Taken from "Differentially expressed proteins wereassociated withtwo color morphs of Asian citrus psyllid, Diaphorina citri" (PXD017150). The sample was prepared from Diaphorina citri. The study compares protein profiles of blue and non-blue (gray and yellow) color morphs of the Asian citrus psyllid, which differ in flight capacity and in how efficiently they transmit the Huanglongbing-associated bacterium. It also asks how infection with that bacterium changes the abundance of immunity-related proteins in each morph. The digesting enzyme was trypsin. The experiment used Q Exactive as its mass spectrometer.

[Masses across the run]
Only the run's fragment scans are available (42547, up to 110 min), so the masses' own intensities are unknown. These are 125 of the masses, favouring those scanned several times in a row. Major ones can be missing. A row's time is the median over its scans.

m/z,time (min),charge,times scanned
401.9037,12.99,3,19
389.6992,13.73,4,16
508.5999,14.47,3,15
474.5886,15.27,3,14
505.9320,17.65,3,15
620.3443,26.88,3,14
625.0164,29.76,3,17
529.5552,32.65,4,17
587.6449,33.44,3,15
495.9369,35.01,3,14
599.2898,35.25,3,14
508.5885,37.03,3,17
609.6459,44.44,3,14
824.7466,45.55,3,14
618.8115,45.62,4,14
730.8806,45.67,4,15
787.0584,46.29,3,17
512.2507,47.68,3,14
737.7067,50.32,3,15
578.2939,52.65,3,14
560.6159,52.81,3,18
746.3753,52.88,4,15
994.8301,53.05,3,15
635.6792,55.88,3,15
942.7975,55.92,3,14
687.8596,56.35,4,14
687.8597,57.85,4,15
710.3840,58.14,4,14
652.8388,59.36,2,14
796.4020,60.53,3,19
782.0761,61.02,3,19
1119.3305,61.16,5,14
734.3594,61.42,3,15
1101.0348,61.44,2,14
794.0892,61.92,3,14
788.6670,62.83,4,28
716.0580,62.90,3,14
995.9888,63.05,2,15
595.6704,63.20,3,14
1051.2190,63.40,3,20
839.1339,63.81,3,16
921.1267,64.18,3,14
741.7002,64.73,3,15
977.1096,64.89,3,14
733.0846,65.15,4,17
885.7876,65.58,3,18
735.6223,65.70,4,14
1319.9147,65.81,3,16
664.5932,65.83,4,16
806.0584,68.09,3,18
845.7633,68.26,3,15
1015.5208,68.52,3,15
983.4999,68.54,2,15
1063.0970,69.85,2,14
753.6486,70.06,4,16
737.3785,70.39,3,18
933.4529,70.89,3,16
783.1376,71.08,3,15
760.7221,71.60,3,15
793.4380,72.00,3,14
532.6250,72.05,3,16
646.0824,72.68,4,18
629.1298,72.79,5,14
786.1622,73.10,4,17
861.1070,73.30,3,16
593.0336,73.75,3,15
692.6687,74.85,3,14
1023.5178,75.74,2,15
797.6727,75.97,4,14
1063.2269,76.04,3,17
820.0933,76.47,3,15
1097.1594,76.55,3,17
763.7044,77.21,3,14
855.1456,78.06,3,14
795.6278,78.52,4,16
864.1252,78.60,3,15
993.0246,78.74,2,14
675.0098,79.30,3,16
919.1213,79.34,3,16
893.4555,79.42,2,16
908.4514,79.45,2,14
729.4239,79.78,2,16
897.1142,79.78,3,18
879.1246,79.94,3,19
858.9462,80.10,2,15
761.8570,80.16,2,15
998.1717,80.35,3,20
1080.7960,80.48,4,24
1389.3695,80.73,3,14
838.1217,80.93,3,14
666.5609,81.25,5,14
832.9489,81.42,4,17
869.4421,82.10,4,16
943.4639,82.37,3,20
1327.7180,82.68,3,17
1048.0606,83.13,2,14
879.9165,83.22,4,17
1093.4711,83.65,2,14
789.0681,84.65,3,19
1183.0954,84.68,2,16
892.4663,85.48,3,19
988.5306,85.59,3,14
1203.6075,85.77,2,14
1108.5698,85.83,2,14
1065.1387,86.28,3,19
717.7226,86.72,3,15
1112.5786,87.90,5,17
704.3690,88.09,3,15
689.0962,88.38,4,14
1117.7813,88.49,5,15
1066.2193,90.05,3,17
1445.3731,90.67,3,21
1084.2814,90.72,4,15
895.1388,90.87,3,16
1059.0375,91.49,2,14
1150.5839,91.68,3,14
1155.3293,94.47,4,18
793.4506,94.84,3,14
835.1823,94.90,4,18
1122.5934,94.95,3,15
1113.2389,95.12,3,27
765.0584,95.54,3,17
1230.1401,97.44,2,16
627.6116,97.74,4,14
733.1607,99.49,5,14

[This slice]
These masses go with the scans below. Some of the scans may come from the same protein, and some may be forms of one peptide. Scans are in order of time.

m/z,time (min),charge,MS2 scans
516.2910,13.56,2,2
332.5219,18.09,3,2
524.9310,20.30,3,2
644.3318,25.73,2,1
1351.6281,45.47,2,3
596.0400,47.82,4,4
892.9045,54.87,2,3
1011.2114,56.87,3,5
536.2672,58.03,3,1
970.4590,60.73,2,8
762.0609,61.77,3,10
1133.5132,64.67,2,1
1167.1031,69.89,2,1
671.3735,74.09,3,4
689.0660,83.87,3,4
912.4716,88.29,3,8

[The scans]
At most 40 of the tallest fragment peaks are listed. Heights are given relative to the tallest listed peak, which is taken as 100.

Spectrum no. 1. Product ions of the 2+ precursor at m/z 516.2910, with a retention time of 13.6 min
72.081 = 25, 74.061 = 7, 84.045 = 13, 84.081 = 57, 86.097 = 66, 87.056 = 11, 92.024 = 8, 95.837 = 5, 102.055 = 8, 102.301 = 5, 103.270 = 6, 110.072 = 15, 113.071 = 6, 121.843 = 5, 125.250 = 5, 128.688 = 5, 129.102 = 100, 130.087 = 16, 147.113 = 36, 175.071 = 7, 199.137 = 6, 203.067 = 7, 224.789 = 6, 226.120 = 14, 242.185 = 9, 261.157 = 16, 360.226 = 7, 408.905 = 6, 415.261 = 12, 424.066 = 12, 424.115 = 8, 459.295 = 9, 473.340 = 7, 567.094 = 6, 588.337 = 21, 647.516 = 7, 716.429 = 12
Labelled peaks: 147.113 [y1 +K], 261.157 [y2 +N], 360.226 [y3 +V], 459.295 [y4 +V], 588.337 [y5 +E], 716.429 [y6 +K], 415.261 [y7^2+ +L], 203.067 [b2 +SD], 129.102 [y1-H2O], 130.087 [y1-NH3], 175.071 [a2], 72.081 [immonium V], 84.045 [immonium E-H2O], 84.081 [immonium K-NH3], 86.097 [immonium L/I], 87.056 [immonium N], 102.055 [immonium E]
Best hit: SDLKEVVNK
Certainty: confident

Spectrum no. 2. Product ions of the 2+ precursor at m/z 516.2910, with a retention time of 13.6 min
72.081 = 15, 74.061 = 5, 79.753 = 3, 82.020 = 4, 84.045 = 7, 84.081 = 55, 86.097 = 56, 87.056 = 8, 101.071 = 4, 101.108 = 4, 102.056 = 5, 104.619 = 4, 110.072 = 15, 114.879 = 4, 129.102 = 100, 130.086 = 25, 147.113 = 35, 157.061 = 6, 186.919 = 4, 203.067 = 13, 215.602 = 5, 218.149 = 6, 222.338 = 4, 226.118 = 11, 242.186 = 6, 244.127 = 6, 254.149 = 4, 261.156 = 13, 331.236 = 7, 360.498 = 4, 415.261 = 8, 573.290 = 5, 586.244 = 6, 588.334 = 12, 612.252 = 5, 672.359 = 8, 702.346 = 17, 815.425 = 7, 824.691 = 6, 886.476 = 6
Same precursor as scan 1 and at about the same time. The peaks in common include scan 1's b2, y1, y2, y5 and y7^2+.
Labelled peaks: 147.113 [y1 +K], 261.156 [y2 +N], 588.334 [y5 +EVV], 415.261 [y7^2+ +LK], 203.067 [b2 +SD], 573.290 [b5 +LKE], 672.359 [b6 +V], 129.102 [y1-H2O], 130.086 [y1-NH3], 244.127 [y2-NH3], 72.081 [immonium V], 84.045 [immonium E-H2O], 84.081 [immonium K-NH3], 86.097 [immonium L/I], 87.056 [immonium N], 101.108 [immonium K], 102.056 [immonium E]
Best hit: SDLKEVVNK
Certainty: confident

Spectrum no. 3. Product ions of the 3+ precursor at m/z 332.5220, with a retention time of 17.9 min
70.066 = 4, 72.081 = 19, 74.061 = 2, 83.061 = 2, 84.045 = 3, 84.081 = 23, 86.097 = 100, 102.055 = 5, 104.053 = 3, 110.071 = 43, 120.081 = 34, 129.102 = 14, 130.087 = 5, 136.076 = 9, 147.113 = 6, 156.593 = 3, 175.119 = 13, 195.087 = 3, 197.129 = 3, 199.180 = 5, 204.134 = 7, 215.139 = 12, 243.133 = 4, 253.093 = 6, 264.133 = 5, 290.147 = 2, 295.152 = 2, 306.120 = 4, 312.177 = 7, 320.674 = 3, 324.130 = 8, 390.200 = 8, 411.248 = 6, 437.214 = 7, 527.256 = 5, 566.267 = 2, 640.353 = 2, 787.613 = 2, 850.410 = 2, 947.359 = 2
Labelled peaks: 147.113 [y1 +K], 74.061 [y1^2+], 204.134 [y2 +G], 390.200 [y4 +GE], 527.256 [y5 +H], 264.133 [y5^2+], 320.674 [y6^2+ +L], 129.102 [y1-H2O], 130.087 [y1-NH3], 199.180 [a2], 195.087 [internal HG], 215.139 [internal LE-CO], 243.133 [internal LE], 306.120 [internal HGE-H2O], 324.130 [internal HGE], 437.214 [internal ELHG], 84.045 [immonium E-H2O], 84.081 [immonium K-NH3], 86.097 [immonium L/I], 102.055 [immonium E], 110.071 [immonium H]
Best hit: LLELHGEGK
Certainty: confident

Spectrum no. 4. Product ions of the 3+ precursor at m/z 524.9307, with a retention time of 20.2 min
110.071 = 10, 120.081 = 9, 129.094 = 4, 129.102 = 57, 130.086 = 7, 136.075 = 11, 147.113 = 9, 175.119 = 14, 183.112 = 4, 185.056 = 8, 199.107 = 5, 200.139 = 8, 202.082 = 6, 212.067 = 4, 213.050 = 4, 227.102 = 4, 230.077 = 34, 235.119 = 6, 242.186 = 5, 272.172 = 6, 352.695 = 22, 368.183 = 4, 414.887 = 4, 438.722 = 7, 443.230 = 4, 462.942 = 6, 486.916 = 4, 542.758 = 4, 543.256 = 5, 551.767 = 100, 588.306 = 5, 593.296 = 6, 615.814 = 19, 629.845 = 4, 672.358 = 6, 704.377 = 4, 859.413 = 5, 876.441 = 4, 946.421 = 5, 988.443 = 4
Labelled peaks: 175.119 [y1 +R], 272.172 [y2 +P], 704.377 [y5 +FER], 352.695 [y5^2+], 876.441 [y7 +GD], 438.722 [y7^2+], 551.767 [y9^2+ +PE], 615.814 [y10^2+ +K], 672.358 [y11^2+ +L], 230.077 [b2 +DN], 859.413 [y7-NH3], 988.443 [y8-NH3], 542.758 [y9-H2O^2+], 543.256 [y9-NH3^2+], 212.067 [b2-H2O], 213.050 [b2-NH3], 202.082 [a2], 199.107 [internal PE-CO], 227.102 [internal PE], 242.186 [internal LK], 120.081 [immonium F]
Best hit: DNLKPEGDFERPR
Certainty: confident

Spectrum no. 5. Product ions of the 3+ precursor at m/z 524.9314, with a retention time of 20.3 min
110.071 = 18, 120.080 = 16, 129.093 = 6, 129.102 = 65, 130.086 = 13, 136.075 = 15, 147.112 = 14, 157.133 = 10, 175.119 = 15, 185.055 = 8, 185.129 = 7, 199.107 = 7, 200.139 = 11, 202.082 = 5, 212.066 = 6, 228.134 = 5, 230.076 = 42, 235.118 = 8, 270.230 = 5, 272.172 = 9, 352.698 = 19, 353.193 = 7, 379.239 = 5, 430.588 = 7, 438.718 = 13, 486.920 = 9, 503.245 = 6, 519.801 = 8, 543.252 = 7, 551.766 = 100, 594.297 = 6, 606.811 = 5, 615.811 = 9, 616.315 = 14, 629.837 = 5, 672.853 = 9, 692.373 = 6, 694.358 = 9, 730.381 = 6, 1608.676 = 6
The same precursor as scan 4 and at about the same time. Recurring here: that scan's b2, y1, y2, y5^2+, y7^2+, y9^2+ and y10^2+.
Labelled peaks: 175.119 [y1 +R], 272.172 [y2 +P], 352.698 [y5^2+ +FER], 438.718 [y7^2+ +GD], 503.245 [y8^2+ +E], 551.766 [y9^2+ +P], 615.811 [y10^2+ +K], 230.076 [b2 +DN], 543.252 [y9-NH3^2+], 606.811 [y10-H2O^2+], 212.066 [b2-H2O], 202.082 [a2], 200.139 [internal NL-CO], 228.134 [internal NL], 120.080 [immonium F], 616.315 [y10^2+ iso1]
Best hit: DNLKPEGDFERPR
Certainty: confident

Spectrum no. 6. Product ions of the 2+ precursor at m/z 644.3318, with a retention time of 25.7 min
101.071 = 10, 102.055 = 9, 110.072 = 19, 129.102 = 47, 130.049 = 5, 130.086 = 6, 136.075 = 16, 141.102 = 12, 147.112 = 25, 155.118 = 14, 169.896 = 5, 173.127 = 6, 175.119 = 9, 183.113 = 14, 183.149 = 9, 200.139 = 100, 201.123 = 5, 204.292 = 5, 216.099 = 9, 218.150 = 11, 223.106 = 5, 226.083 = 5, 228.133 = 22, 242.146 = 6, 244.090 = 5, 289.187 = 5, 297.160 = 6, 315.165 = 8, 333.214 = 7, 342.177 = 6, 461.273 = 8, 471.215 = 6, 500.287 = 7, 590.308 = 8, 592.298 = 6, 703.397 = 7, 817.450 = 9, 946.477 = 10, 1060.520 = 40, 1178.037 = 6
Labelled peaks: 147.112 [y1 +K], 333.214 [y3 +SV], 461.273 [y4 +Q], 590.308 [y5 +E], 703.397 [y6 +I], 817.450 [y7 +N], 946.477 [y8 +E], 1060.520 [y9 +N], 228.133 [b2 +NI], 342.177 [b3 +N], 471.215 [b4 +E], 129.102 [y1-H2O], 130.086 [y1-NH3], 200.139 [a2], 216.099 [internal QS], 226.083 [internal NE-H2O], 244.090 [internal NE], 315.165 [internal QSV], 101.071 [immonium Q], 102.055 [immonium E]
Best hit: NINENIEQSVK
Certainty: confident

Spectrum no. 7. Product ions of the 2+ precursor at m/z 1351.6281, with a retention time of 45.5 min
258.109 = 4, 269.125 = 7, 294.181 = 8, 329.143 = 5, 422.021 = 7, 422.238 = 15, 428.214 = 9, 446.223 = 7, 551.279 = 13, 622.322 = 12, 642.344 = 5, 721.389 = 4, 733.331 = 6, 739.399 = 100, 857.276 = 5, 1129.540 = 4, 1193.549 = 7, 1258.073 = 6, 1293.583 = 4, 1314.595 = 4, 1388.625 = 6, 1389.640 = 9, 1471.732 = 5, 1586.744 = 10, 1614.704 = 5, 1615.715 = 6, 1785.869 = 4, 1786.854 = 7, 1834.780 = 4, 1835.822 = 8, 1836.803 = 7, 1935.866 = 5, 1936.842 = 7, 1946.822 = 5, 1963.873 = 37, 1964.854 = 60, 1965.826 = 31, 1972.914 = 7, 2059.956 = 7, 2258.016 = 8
Labelled peaks: 446.223 [y4], 642.344 [y6 +PV], 739.399 [y7 +P], 1314.595 [y12], 1785.869 [y16], 1388.625 [b14], 1614.704 [b16 +PE], 1834.780 [b18 +GY], 1963.873 [b19 +E], 428.214 [y4-H2O], 721.389 [y7-H2O], 269.125 [b4-H2O], 1946.822 [b19-NH3], 258.109 [internal QE], 294.181 [internal PPV], 329.143 [internal QEA], 422.238 [internal PPVQ], 551.279 [internal PPVQE], 622.322 [internal PPVQEA], 1389.640 [b14 iso1], 1615.715 [b16 iso1]
Best hit: GGATIDESGETVDRPEGYEPPVQEAV
Certainty: fairly confident

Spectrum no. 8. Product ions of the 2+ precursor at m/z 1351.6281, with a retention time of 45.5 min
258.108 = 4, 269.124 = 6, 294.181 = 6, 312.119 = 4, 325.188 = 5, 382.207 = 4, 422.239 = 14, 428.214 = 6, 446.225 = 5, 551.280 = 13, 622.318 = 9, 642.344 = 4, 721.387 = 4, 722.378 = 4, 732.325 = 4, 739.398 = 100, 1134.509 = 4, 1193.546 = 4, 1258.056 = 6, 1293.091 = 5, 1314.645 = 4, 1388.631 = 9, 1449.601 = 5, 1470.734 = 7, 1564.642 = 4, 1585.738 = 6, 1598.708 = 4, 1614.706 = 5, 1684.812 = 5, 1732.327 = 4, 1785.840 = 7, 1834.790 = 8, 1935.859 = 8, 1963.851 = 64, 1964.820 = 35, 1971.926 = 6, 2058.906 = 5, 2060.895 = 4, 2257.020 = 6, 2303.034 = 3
The same precursor as scan 7 and at about the same time. Recurring here: that scan's b14, b16, b18, b19, y4, y6, y7 and y16.
Labelled peaks: 446.225 [y4], 642.344 [y6 +PV], 739.398 [y7 +P], 1470.734 [y13], 1585.738 [y14 +D], 1684.812 [y15 +V], 1785.840 [y16 +T], 1971.926 [y18 +GE], 2303.034 [y21 +DES], 1388.631 [b14], 1614.706 [b16 +PE], 1834.790 [b18 +GY], 1963.851 [b19 +E], 2060.895 [b20 +P], 2257.020 [b22 +PV], 1293.091 [b25^2+ +QEA], 428.214 [y4-H2O], 721.387 [y7-H2O], 722.378 [y7-NH3], 269.124 [b4-H2O], 382.207 [b5-H2O], 1935.859 [a19], 258.108 [internal QE], 294.181 [internal PPV], 325.188 [internal PVQ], 422.239 [internal PPVQ], 551.280 [internal PPVQE], 622.318 [internal PPVQEA]
Best hit: GGATIDESGETVDRPEGYEPPVQEAV
Certainty: confident

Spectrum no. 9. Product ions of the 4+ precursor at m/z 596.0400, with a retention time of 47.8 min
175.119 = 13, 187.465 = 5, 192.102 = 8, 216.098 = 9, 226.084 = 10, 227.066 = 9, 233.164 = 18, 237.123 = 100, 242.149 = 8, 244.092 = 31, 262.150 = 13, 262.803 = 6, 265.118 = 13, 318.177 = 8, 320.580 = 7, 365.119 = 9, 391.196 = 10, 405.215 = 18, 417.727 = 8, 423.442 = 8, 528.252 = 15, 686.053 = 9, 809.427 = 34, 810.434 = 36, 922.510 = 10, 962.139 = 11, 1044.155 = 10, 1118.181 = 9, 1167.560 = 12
Labelled peaks: 175.119 [y1 +R], 262.150 [y2 +S], 391.196 [y3 +E], 528.252 [y4 +H], 809.427 [y7 +PAL], 405.215 [y7^2+], 922.510 [y8 +L], 265.118 [b2 +TY], 237.123 [a2], 216.098 [internal NT], 242.149 [internal QL], 244.092 [internal DQ]
Best hit: TYDQLNTELHDELPALHESR
Certainty: fairly confident

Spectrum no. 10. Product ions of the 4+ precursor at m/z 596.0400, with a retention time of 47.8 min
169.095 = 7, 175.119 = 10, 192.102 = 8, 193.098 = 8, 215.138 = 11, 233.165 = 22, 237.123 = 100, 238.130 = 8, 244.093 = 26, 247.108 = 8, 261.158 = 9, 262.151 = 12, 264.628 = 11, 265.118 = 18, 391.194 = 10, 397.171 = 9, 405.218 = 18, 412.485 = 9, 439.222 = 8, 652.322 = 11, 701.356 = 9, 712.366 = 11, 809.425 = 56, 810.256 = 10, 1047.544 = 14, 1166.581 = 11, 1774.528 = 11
The same precursor as scan 9 and at about the same time. The peaks in common include that scan's b2, y1, y2, y3, y7 and y7^2+.
Labelled peaks: 175.119 [y1 +R], 262.151 [y2 +S], 391.194 [y3 +E], 264.628 [y4^2+ +H], 712.366 [y6 +AL], 238.130 [y6^3+], 809.425 [y7 +P], 405.218 [y7^2+], 1166.581 [y10 +DEL], 652.322 [y11^2+ +H], 265.118 [b2 +TY], 247.108 [b2-H2O], 237.123 [a2], 169.095 [internal PA], 244.093 [internal DQ]
Best hit: TYDQLNTELHDELPALHESR
Certainty: fairly confident

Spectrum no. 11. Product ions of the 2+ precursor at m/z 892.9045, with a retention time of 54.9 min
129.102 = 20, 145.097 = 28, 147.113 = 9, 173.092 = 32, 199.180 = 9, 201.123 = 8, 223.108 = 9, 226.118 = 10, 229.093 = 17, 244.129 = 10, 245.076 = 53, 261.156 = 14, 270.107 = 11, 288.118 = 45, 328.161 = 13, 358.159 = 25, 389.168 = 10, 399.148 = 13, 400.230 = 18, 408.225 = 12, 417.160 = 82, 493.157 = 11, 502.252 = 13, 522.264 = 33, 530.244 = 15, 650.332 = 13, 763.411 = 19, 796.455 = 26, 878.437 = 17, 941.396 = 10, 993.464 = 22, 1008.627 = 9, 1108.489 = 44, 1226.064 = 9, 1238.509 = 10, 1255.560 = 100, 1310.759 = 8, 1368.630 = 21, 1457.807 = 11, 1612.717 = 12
Labelled peaks: 147.113 [y1 +K], 261.156 [y2 +N], 408.225 [y3 +F], 522.264 [y4 +N], 650.332 [y5 +Q], 763.411 [y6 +L], 878.437 [y7 +D], 993.464 [y8 +D], 1108.489 [y9 +D], 1255.560 [y10 +F], 1368.630 [y11 +I], 1612.717 [y13 +DE], 173.092 [b2 +TA], 288.118 [b3 +D], 417.160 [b4 +E], 530.244 [b5 +I], 129.102 [y1-H2O], 244.129 [y2-NH3], 270.107 [b3-H2O], 399.148 [b4-H2O], 145.097 [a2], 389.168 [a4], 502.252 [a5], 245.076 [internal DE], 358.159 [internal DEI], 493.157 [internal FDDD]
Best hit: TADEIFDDDLQNFNK
Certainty: confident

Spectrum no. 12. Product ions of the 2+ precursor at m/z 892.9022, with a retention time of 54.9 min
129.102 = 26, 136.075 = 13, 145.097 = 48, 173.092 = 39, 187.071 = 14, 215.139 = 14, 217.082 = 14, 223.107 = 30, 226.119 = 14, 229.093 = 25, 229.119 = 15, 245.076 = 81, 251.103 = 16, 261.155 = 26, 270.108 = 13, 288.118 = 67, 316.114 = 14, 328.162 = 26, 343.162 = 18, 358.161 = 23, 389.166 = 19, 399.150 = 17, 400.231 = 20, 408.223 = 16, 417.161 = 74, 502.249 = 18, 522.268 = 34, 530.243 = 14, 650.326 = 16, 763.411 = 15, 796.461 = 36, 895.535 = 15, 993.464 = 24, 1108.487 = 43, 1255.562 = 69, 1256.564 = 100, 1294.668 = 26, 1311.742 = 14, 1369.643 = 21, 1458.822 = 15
The same precursor as scan 11 and at about the same time. The peaks in common include scan 11's y2, y3, y4, y5, y6, y8, y9 and y10.
Labelled peaks: 261.155 [y2 +NK], 408.223 [y3 +F], 522.268 [y4 +N], 650.326 [y5 +Q], 763.411 [y6 +L], 993.464 [y8 +DD], 1108.487 [y9 +D], 1255.562 [y10 +F], 173.092 [b2 +TA], 288.118 [b3 +D], 417.161 [b4 +E], 530.243 [b5 +I], 129.102 [y1-H2O], 270.108 [b3-H2O], 399.150 [b4-H2O], 145.097 [a2], 389.166 [a4], 502.249 [a5], 187.071 [internal AD], 217.082 [internal DE-CO], 229.119 [internal DL], 245.076 [internal DE], 316.114 [internal ADE], 358.161 [internal DEI], 1256.564 [y10 iso1]
Best hit: TADEIFDDDLQNFNK
Certainty: confident

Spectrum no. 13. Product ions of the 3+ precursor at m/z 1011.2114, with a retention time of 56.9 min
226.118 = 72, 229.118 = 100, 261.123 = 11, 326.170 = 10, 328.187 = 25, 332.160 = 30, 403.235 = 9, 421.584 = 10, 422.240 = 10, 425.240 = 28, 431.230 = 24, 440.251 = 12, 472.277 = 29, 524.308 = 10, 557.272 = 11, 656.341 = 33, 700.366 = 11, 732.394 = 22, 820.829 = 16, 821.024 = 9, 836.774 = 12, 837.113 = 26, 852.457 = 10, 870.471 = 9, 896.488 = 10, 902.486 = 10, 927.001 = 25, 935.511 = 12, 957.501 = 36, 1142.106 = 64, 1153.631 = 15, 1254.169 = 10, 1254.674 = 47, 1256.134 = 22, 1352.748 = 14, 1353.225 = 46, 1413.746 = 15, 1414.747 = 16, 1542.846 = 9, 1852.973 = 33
Labelled peaks: 732.394 [y13^2+], 870.471 [y15^2+ +EF], 1852.973 [b16], 927.001 [b16^2+], 1153.631 [b20^2+], 1414.747 [y25-H2O^2+]
Best hit: AIKPKDNLKPEGEFERPVKEPLGPADR as its M+1 isotope
Certainty: doubtful

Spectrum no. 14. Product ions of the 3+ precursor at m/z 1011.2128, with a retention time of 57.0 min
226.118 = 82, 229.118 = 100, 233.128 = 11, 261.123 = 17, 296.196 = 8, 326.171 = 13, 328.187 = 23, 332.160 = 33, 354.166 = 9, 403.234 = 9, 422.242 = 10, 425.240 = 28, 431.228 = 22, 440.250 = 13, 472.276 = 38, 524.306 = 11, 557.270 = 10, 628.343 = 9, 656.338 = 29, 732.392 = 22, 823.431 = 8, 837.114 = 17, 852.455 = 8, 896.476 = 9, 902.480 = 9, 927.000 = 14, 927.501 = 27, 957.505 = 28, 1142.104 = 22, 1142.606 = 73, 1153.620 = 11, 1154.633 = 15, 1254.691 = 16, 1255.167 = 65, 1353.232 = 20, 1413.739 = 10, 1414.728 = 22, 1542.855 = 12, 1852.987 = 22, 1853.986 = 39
Labelled peaks: 628.343 [y6], 732.392 [y13^2+], 1852.987 [b16], 927.000 [b16^2+], 1153.620 [b20^2+], 296.196 [b3-NH3], 927.501 [b16^2+ iso1], 1853.986 [b16 iso1]
Best hit: AIKPKDNLKPEGEFERPVKEPLGPADR as its M+1 isotope
Certainty: doubtful
Next best: AIKPKDN[+0.9840]LKPEGEFERPVKEPLGPADR (doubtful)

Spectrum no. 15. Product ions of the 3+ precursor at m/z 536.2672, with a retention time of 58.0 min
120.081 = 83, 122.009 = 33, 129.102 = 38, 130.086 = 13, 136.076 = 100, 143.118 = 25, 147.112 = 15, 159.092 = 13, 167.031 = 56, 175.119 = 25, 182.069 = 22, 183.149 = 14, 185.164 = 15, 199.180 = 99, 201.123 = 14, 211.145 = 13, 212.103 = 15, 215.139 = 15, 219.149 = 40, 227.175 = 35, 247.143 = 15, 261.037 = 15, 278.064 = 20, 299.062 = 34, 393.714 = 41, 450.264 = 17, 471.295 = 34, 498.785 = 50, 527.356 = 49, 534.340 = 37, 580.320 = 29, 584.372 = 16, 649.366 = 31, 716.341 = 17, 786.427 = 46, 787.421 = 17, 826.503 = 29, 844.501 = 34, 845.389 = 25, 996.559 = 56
Labelled peaks: 175.119 [y1 +R], 534.340 [y4 +VFI], 649.366 [y5 +D], 786.427 [y6 +H], 393.714 [y6^2+], 450.264 [y7^2+ +L], 996.559 [y8 +P], 498.785 [y8^2+], 580.320 [y9^2+ +Y], 278.064 [b2 +C[+45.9877]Q], 261.037 [b2-NH3], 122.009 [a1], 183.149 [internal PL-CO], 211.145 [internal PL], 219.149 [internal VF-CO], 247.143 [internal VF], 120.081 [immonium F], 136.076 [immonium Y]
Best hit: C[+45.9877]QGIYPLHDVFIR
Certainty: confident

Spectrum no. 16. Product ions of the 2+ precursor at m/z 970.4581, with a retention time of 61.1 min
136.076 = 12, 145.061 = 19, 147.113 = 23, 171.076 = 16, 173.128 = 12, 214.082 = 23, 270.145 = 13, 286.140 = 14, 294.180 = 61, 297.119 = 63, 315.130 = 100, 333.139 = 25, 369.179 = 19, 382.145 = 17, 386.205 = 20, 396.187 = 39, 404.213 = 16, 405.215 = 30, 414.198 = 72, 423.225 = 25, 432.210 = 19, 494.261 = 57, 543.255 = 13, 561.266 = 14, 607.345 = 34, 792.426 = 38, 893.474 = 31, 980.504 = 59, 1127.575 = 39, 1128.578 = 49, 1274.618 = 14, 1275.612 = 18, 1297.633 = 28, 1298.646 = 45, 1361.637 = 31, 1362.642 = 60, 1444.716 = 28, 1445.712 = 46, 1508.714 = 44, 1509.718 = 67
Labelled peaks: no ion series assigned
Best hit: no confident match

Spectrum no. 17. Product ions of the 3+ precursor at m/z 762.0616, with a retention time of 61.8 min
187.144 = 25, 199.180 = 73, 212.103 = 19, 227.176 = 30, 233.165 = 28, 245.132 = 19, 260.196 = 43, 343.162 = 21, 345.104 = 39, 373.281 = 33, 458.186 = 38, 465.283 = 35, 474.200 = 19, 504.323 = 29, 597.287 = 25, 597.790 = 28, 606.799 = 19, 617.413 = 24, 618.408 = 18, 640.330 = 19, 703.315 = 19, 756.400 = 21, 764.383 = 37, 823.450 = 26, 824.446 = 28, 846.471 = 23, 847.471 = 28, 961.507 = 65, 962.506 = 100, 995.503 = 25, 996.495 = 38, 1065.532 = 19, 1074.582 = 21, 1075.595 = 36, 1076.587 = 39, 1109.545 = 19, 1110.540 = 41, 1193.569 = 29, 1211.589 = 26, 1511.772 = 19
Labelled peaks: no ion series assigned
Best hit: unknown

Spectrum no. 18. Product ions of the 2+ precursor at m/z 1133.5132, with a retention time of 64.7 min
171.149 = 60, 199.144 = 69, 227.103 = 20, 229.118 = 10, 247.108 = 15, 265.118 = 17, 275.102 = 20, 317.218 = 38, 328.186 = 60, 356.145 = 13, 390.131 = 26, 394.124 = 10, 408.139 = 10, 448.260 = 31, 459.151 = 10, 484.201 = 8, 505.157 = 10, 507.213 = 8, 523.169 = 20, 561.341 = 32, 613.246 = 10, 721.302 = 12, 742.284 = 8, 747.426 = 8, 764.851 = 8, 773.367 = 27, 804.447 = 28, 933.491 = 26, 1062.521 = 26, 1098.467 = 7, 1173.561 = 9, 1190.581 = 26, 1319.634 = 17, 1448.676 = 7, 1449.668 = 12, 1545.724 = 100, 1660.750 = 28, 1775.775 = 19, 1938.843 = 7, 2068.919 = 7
Labelled peaks: 317.218 [y3 +GIK], 448.260 [y4 +M], 561.341 [y5 +L], 747.426 [y6 +W], 804.447 [y7 +G], 933.491 [y8 +E], 1062.521 [y9 +E], 1190.581 [y10 +Q], 1319.634 [y11 +E], 1448.676 [y12 +E], 1545.724 [y13 +P], 773.367 [y13^2+], 1660.750 [y14 +D], 1775.775 [y15 +D], 1938.843 [y16 +Y], 199.144 [b2 +VV], 328.186 [b3 +E], 721.302 [b6 +YDD], 1173.561 [y10-NH3], 764.851 [y13-NH3^2+], 171.149 [a2], 227.103 [internal PE], 229.118 [internal VE], 356.145 [internal PEE], 390.131 [internal EYD-H2O], 394.124 [internal YDD], 408.139 [internal EYD], 484.201 [internal PEEQ], 523.169 [internal EYDD], 613.246 [internal PEEQE], 742.284 [internal PEEQEE]
Best hit: VVEYDDPEEQEEGWLMGIK
Certainty: confident

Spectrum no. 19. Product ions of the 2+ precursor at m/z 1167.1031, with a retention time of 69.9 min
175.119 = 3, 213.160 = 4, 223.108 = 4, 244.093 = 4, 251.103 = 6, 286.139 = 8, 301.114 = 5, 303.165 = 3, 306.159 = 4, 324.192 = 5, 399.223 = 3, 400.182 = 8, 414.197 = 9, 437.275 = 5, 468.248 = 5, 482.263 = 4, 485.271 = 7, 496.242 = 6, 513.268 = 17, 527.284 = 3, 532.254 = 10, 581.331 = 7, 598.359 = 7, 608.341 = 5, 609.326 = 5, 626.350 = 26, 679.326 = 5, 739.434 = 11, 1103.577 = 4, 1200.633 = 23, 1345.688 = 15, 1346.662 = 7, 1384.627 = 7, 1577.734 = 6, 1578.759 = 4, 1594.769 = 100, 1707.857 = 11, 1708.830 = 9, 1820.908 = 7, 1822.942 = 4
Labelled peaks: 175.119 [y1 +R], 306.159 [y2 +M], 532.254 [y4 +PE], 679.326 [y5 +F], 1384.627 [y11], 1594.769 [y13 +PL], 1707.857 [y14 +I], 286.139 [b3 +LGD], 414.197 [b4 +Q], 513.268 [b5 +V], 626.350 [b6 +L], 739.434 [b7 +I], 1577.734 [y13-NH3], 496.242 [b5-NH3], 608.341 [b6-H2O], 609.326 [b6-NH3], 485.271 [a5], 598.359 [a6], 213.160 [internal VL], 244.093 [internal DQ], 301.114 [internal GDQ], 400.182 [internal GDQV]
Best hit: LGDQVLIPLNTYQAQFPEMR
Certainty: confident

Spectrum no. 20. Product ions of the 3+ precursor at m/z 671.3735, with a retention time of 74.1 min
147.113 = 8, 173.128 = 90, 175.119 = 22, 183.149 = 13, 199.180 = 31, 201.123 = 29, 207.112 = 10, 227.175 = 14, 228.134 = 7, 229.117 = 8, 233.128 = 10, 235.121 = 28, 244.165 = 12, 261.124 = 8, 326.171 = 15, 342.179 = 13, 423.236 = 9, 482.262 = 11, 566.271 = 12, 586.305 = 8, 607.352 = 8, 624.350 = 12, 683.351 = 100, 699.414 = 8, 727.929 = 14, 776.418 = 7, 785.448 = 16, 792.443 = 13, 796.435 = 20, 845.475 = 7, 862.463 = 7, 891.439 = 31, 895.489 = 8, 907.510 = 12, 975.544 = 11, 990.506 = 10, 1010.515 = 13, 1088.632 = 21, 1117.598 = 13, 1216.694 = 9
Labelled peaks: 175.119 [y1 +R], 423.236 [y3 +FT], 586.305 [y4 +Y], 683.351 [y5 +P], 342.179 [y5^2+], 796.435 [y6 +L], 895.489 [y7 +V], 1010.515 [y8 +D], 776.418 [y13^2+], 227.175 [b2 +LI], 624.350 [b5 +PHY], 792.443 [b7 +PA], 1117.598 [b10 +PLD], 1216.694 [b11 +V], 199.180 [a2], 201.123 [internal LD-CO], 229.117 [internal LD], 233.128 [internal YP-CO], 261.124 [internal YP], 326.171 [internal PLD], 566.271 [internal PHYPA]
Best hit: LIPHYPAPLDVLPYFTR
Certainty: confident

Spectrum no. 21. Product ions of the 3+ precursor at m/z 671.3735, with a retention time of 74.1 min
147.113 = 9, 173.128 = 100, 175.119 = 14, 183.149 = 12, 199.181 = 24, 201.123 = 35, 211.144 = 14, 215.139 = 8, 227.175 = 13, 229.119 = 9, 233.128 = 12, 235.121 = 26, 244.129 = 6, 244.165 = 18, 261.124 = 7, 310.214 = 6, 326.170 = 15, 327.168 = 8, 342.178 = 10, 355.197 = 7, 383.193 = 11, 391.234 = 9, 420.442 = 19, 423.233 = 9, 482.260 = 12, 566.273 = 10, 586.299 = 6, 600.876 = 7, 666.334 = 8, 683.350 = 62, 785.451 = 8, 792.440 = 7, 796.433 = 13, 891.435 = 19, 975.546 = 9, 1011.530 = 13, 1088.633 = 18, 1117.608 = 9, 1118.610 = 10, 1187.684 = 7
Same precursor as scan 20 and at about the same time. Recurring here: scan 20's b7, b10, y1, y3, y4, y5, y5^2+ and y6.
Labelled peaks: 175.119 [y1 +R], 423.233 [y3 +FT], 586.299 [y4 +Y], 683.350 [y5 +P], 342.178 [y5^2+], 796.433 [y6 +L], 227.175 [b2 +LI], 792.440 [b7], 1117.608 [b10 +PLD], 199.181 [a2], 310.214 [internal VLP], 326.170 [internal PLD], 566.273 [internal PHYPA], 1118.610 [b10 iso1]
Best hit: LIPHYPAPLDVLPYFTR
Certainty: confident

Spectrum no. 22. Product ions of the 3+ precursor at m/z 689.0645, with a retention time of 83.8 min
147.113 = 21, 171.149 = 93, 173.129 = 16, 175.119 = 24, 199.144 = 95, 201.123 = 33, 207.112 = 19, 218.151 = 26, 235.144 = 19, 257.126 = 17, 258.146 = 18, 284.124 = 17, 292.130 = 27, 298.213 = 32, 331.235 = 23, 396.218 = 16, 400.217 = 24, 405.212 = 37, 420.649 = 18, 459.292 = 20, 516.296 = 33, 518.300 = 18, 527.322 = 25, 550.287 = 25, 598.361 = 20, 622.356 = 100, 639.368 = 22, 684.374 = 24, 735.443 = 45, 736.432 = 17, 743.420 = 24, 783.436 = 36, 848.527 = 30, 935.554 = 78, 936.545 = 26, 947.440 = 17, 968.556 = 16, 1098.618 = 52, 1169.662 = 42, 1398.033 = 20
Labelled peaks: 147.113 [y1 +K], 218.151 [y2 +A], 331.235 [y3 +I], 459.292 [y4 +Q], 622.356 [y5 +Y], 735.443 [y6 +I], 848.527 [y7 +L], 935.554 [y8 +S], 1098.618 [y9 +Y], 1169.662 [y10 +A], 199.144 [b2 +VV], 298.213 [b3 +V], 527.322 [b6 +TGA], 598.361 [b7 +A], 783.436 [b9 +GQ], 201.123 [y2-NH3], 171.149 [a2], 257.126 [internal AGQ], 258.146 [internal VTG], 292.130 [internal YQ], 405.212 [internal IYQ], 518.300 [internal LIYQ]
Best hit: VVVTGAAGQIAYSLIYQIAK
Certainty: confident

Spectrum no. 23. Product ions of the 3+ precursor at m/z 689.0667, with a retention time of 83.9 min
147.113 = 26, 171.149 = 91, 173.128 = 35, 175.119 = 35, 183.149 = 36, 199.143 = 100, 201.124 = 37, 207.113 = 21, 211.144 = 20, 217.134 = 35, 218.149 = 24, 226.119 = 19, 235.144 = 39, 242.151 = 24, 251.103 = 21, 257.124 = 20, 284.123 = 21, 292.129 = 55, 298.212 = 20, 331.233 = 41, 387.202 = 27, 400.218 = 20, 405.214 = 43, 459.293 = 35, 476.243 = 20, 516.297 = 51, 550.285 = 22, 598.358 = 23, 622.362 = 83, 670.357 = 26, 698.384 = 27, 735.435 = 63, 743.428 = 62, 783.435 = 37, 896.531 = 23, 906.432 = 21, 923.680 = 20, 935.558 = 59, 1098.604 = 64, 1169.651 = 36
The same precursor as scan 22 and at about the same time. The peaks in common include scan 22's y2, y3, y4, y5, y6, y8, y9 and y10.
Labelled peaks: 147.113 [y1 +K], 218.149 [y2 +A], 331.233 [y3 +I], 459.293 [y4 +Q], 622.362 [y5 +Y], 735.435 [y6 +I], 935.558 [y8 +SL], 1098.604 [y9 +Y], 1169.651 [y10 +A], 199.143 [b2 +VV], 298.212 [b3 +V], 598.358 [b7], 783.435 [b9 +GQ], 896.531 [b10 +I], 201.124 [y2-NH3], 171.149 [a2], 242.151 [internal QI], 251.103 [internal YS], 257.124 [internal AGQ], 292.129 [internal YQ], 405.214 [internal IYQ]
Best hit: VVVTGAAGQIAYSLIYQIAK
Certainty: fairly confident

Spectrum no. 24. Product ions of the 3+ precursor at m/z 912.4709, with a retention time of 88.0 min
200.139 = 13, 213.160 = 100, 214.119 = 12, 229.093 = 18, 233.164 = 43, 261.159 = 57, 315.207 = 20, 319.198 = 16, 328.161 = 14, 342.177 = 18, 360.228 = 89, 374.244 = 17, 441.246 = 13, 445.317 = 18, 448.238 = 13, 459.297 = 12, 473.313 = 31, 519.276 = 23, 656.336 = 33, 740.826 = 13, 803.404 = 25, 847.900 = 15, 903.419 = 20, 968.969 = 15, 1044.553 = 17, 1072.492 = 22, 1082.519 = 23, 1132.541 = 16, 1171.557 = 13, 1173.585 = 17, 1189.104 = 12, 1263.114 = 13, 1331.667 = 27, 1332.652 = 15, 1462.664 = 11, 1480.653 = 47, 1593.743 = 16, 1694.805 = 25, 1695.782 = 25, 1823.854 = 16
Labelled peaks: 319.198 [y3 +TAK], 448.238 [y4 +E], 519.276 [y5 +A], 656.336 [y6 +H], 803.404 [y7 +F], 1044.553 [y9 +QL], 1173.585 [y10 +E], 1331.667 [y12 +SA], 1480.653 [y13 +C[+45.9877]], 740.826 [y13^2+], 1593.743 [y14 +L], 1694.805 [y15 +T], 847.900 [y15^2+], 1082.519 [y19^2+], 213.160 [b2 +VL], 360.228 [b3 +F], 473.313 [b4 +L], 200.139 [y2-H2O], 1462.664 [y13-H2O], 903.419 [y16-NH3^2+], 445.317 [a4], 214.119 [internal VN], 229.093 [internal NN], 233.164 [internal LF-CO], 261.159 [internal LF], 328.161 [internal VNN], 342.177 [internal NNL], 374.244 [internal LFL], 441.246 [internal LVNN]
Best hit: VLFLVNNLQTLC[+45.9877]SAEQLFHAETAK
Certainty: confident

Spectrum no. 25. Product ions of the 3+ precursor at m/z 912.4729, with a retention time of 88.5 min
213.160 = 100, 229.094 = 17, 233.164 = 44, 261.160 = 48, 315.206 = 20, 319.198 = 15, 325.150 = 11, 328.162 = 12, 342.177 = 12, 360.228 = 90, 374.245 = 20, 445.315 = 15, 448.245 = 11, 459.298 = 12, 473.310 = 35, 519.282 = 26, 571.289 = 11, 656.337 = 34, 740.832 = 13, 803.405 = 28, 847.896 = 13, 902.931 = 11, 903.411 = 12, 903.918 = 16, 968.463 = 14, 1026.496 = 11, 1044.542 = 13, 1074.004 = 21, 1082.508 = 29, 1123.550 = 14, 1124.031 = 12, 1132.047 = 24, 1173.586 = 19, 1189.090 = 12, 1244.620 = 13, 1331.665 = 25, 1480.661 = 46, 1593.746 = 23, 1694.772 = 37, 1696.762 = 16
The same precursor as scan 24. The peaks in common include scan 24's y10, y12, y13, y13^2+, y14, y15, y15^2+ and y19^2+.
Labelled peaks: 319.198 [y3 +TAK], 448.245 [y4 +E], 519.282 [y5 +A], 656.337 [y6 +H], 803.405 [y7 +F], 1044.542 [y9 +QL], 1173.586 [y10 +E], 1244.620 [y11 +A], 1331.665 [y12 +S], 1480.661 [y13 +C[+45.9877]], 740.832 [y13^2+], 1593.746 [y14 +L], 1694.772 [y15 +T], 847.896 [y15^2+], 968.463 [y17^2+ +LQ], 1082.508 [y19^2+ +NN], 1132.047 [y20^2+ +V], 213.160 [b2 +VL], 360.228 [b3 +F], 473.310 [b4 +L], 902.931 [y16-H2O^2+], 903.411 [y16-NH3^2+], 1074.004 [y19-NH3^2+], 1123.550 [y20-NH3^2+], 445.315 [a4], 229.094 [internal NN], 233.164 [internal LF-CO], 261.160 [internal LF], 328.162 [internal VNN], 342.177 [internal NNL], 374.245 [internal LFL], 903.918 [y16-NH3^2+ iso1]
Best hit: VLFLVNNLQTLC[+45.9877]SAEQLFHAETAK
Certainty: confident

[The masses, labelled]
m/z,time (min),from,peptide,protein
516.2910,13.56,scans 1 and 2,SDLKEVVNK,Ribosomal protein S3a-like protein (Q0PWV9)
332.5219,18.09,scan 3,LLELHGEGK,Ribosomal protein S3a-like protein (Q0PWV9)
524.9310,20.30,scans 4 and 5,DNLKPEGDFERPR,Titin homolog (A0A3Q0J3N5)
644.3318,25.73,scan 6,NINENIEQSVK,Titin homolog (A0A3Q0J3N5)
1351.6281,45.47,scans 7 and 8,GGATIDESGETVDRPEGYEPPVQEAV,Ribosomal protein S3a-like protein (Q0PWV9)
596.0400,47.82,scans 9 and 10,TYDQLNTELHDELPALHESR,Myc box-dependent-interacting protein 1 (A0A3Q0J8L9)
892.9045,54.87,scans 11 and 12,TADEIFDDDLQNFNK,Myc box-dependent-interacting protein 1 (A0A3Q0J8L9)
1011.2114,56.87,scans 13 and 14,AIKPKDNLKPEGEFERPVKEPLGPADR as its M+1 isotope (only a guess),"Titin homolog (A0A3Q0J3N5), if the peptide is right"
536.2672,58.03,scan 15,C[+45.9877]QGIYPLHDVFIR,Ribosomal protein S3a-like protein (Q0PWV9)
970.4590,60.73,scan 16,unassigned,-
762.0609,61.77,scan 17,unassigned,-
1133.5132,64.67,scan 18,VVEYDDPEEQEEGWLMGIK,Myc box-dependent-interacting protein 1 (A0A3Q0J8L9)
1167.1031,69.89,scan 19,LGDQVLIPLNTYQAQFPEMR,Myc box-dependent-interacting protein 1 (A0A3Q0J8L9)
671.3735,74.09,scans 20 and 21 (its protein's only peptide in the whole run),LIPHYPAPLDVLPYFTR,Myogenesis-regulating glycosidase-like (A0A1S3DNJ3) (rests on one peptide)
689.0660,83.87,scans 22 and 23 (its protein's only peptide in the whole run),VVVTGAAGQIAYSLIYQIAK,"Malate dehydrogenase, cytoplasmic (A0A3Q0JAL9) (rests on one peptide)"
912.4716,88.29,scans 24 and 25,VLFLVNNLQTLC[+45.9877]SAEQLFHAETAK,Myc box-dependent-interacting protein 1 (A0A3Q0J8L9)

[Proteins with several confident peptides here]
- Scans 1, 2, 3, 7, 8 and 15: 4 peptides of Ribosomal protein S3a-like protein (Q0PWV9). These scans cover residues 2-10, 24-36 and 51-85 of its 85 residues.
- Scans 4, 5 and 6: 2 peptides of Titin homolog (LOC103514197, A0A3Q0J3N5). These scans cover residues 2689-2701 and 2998-3008 of its 4184 residues. Scans 13 and 14 may belong here too.
- Scans 9, 10, 11, 12, 18, 19, 24 and 25: 5 peptides of Myc box-dependent-interacting protein 1 (LOC103516683, A0A3Q0J8L9). These scans cover residues 21-35, 100-119, 169-212 and 260-278 of its 295 residues.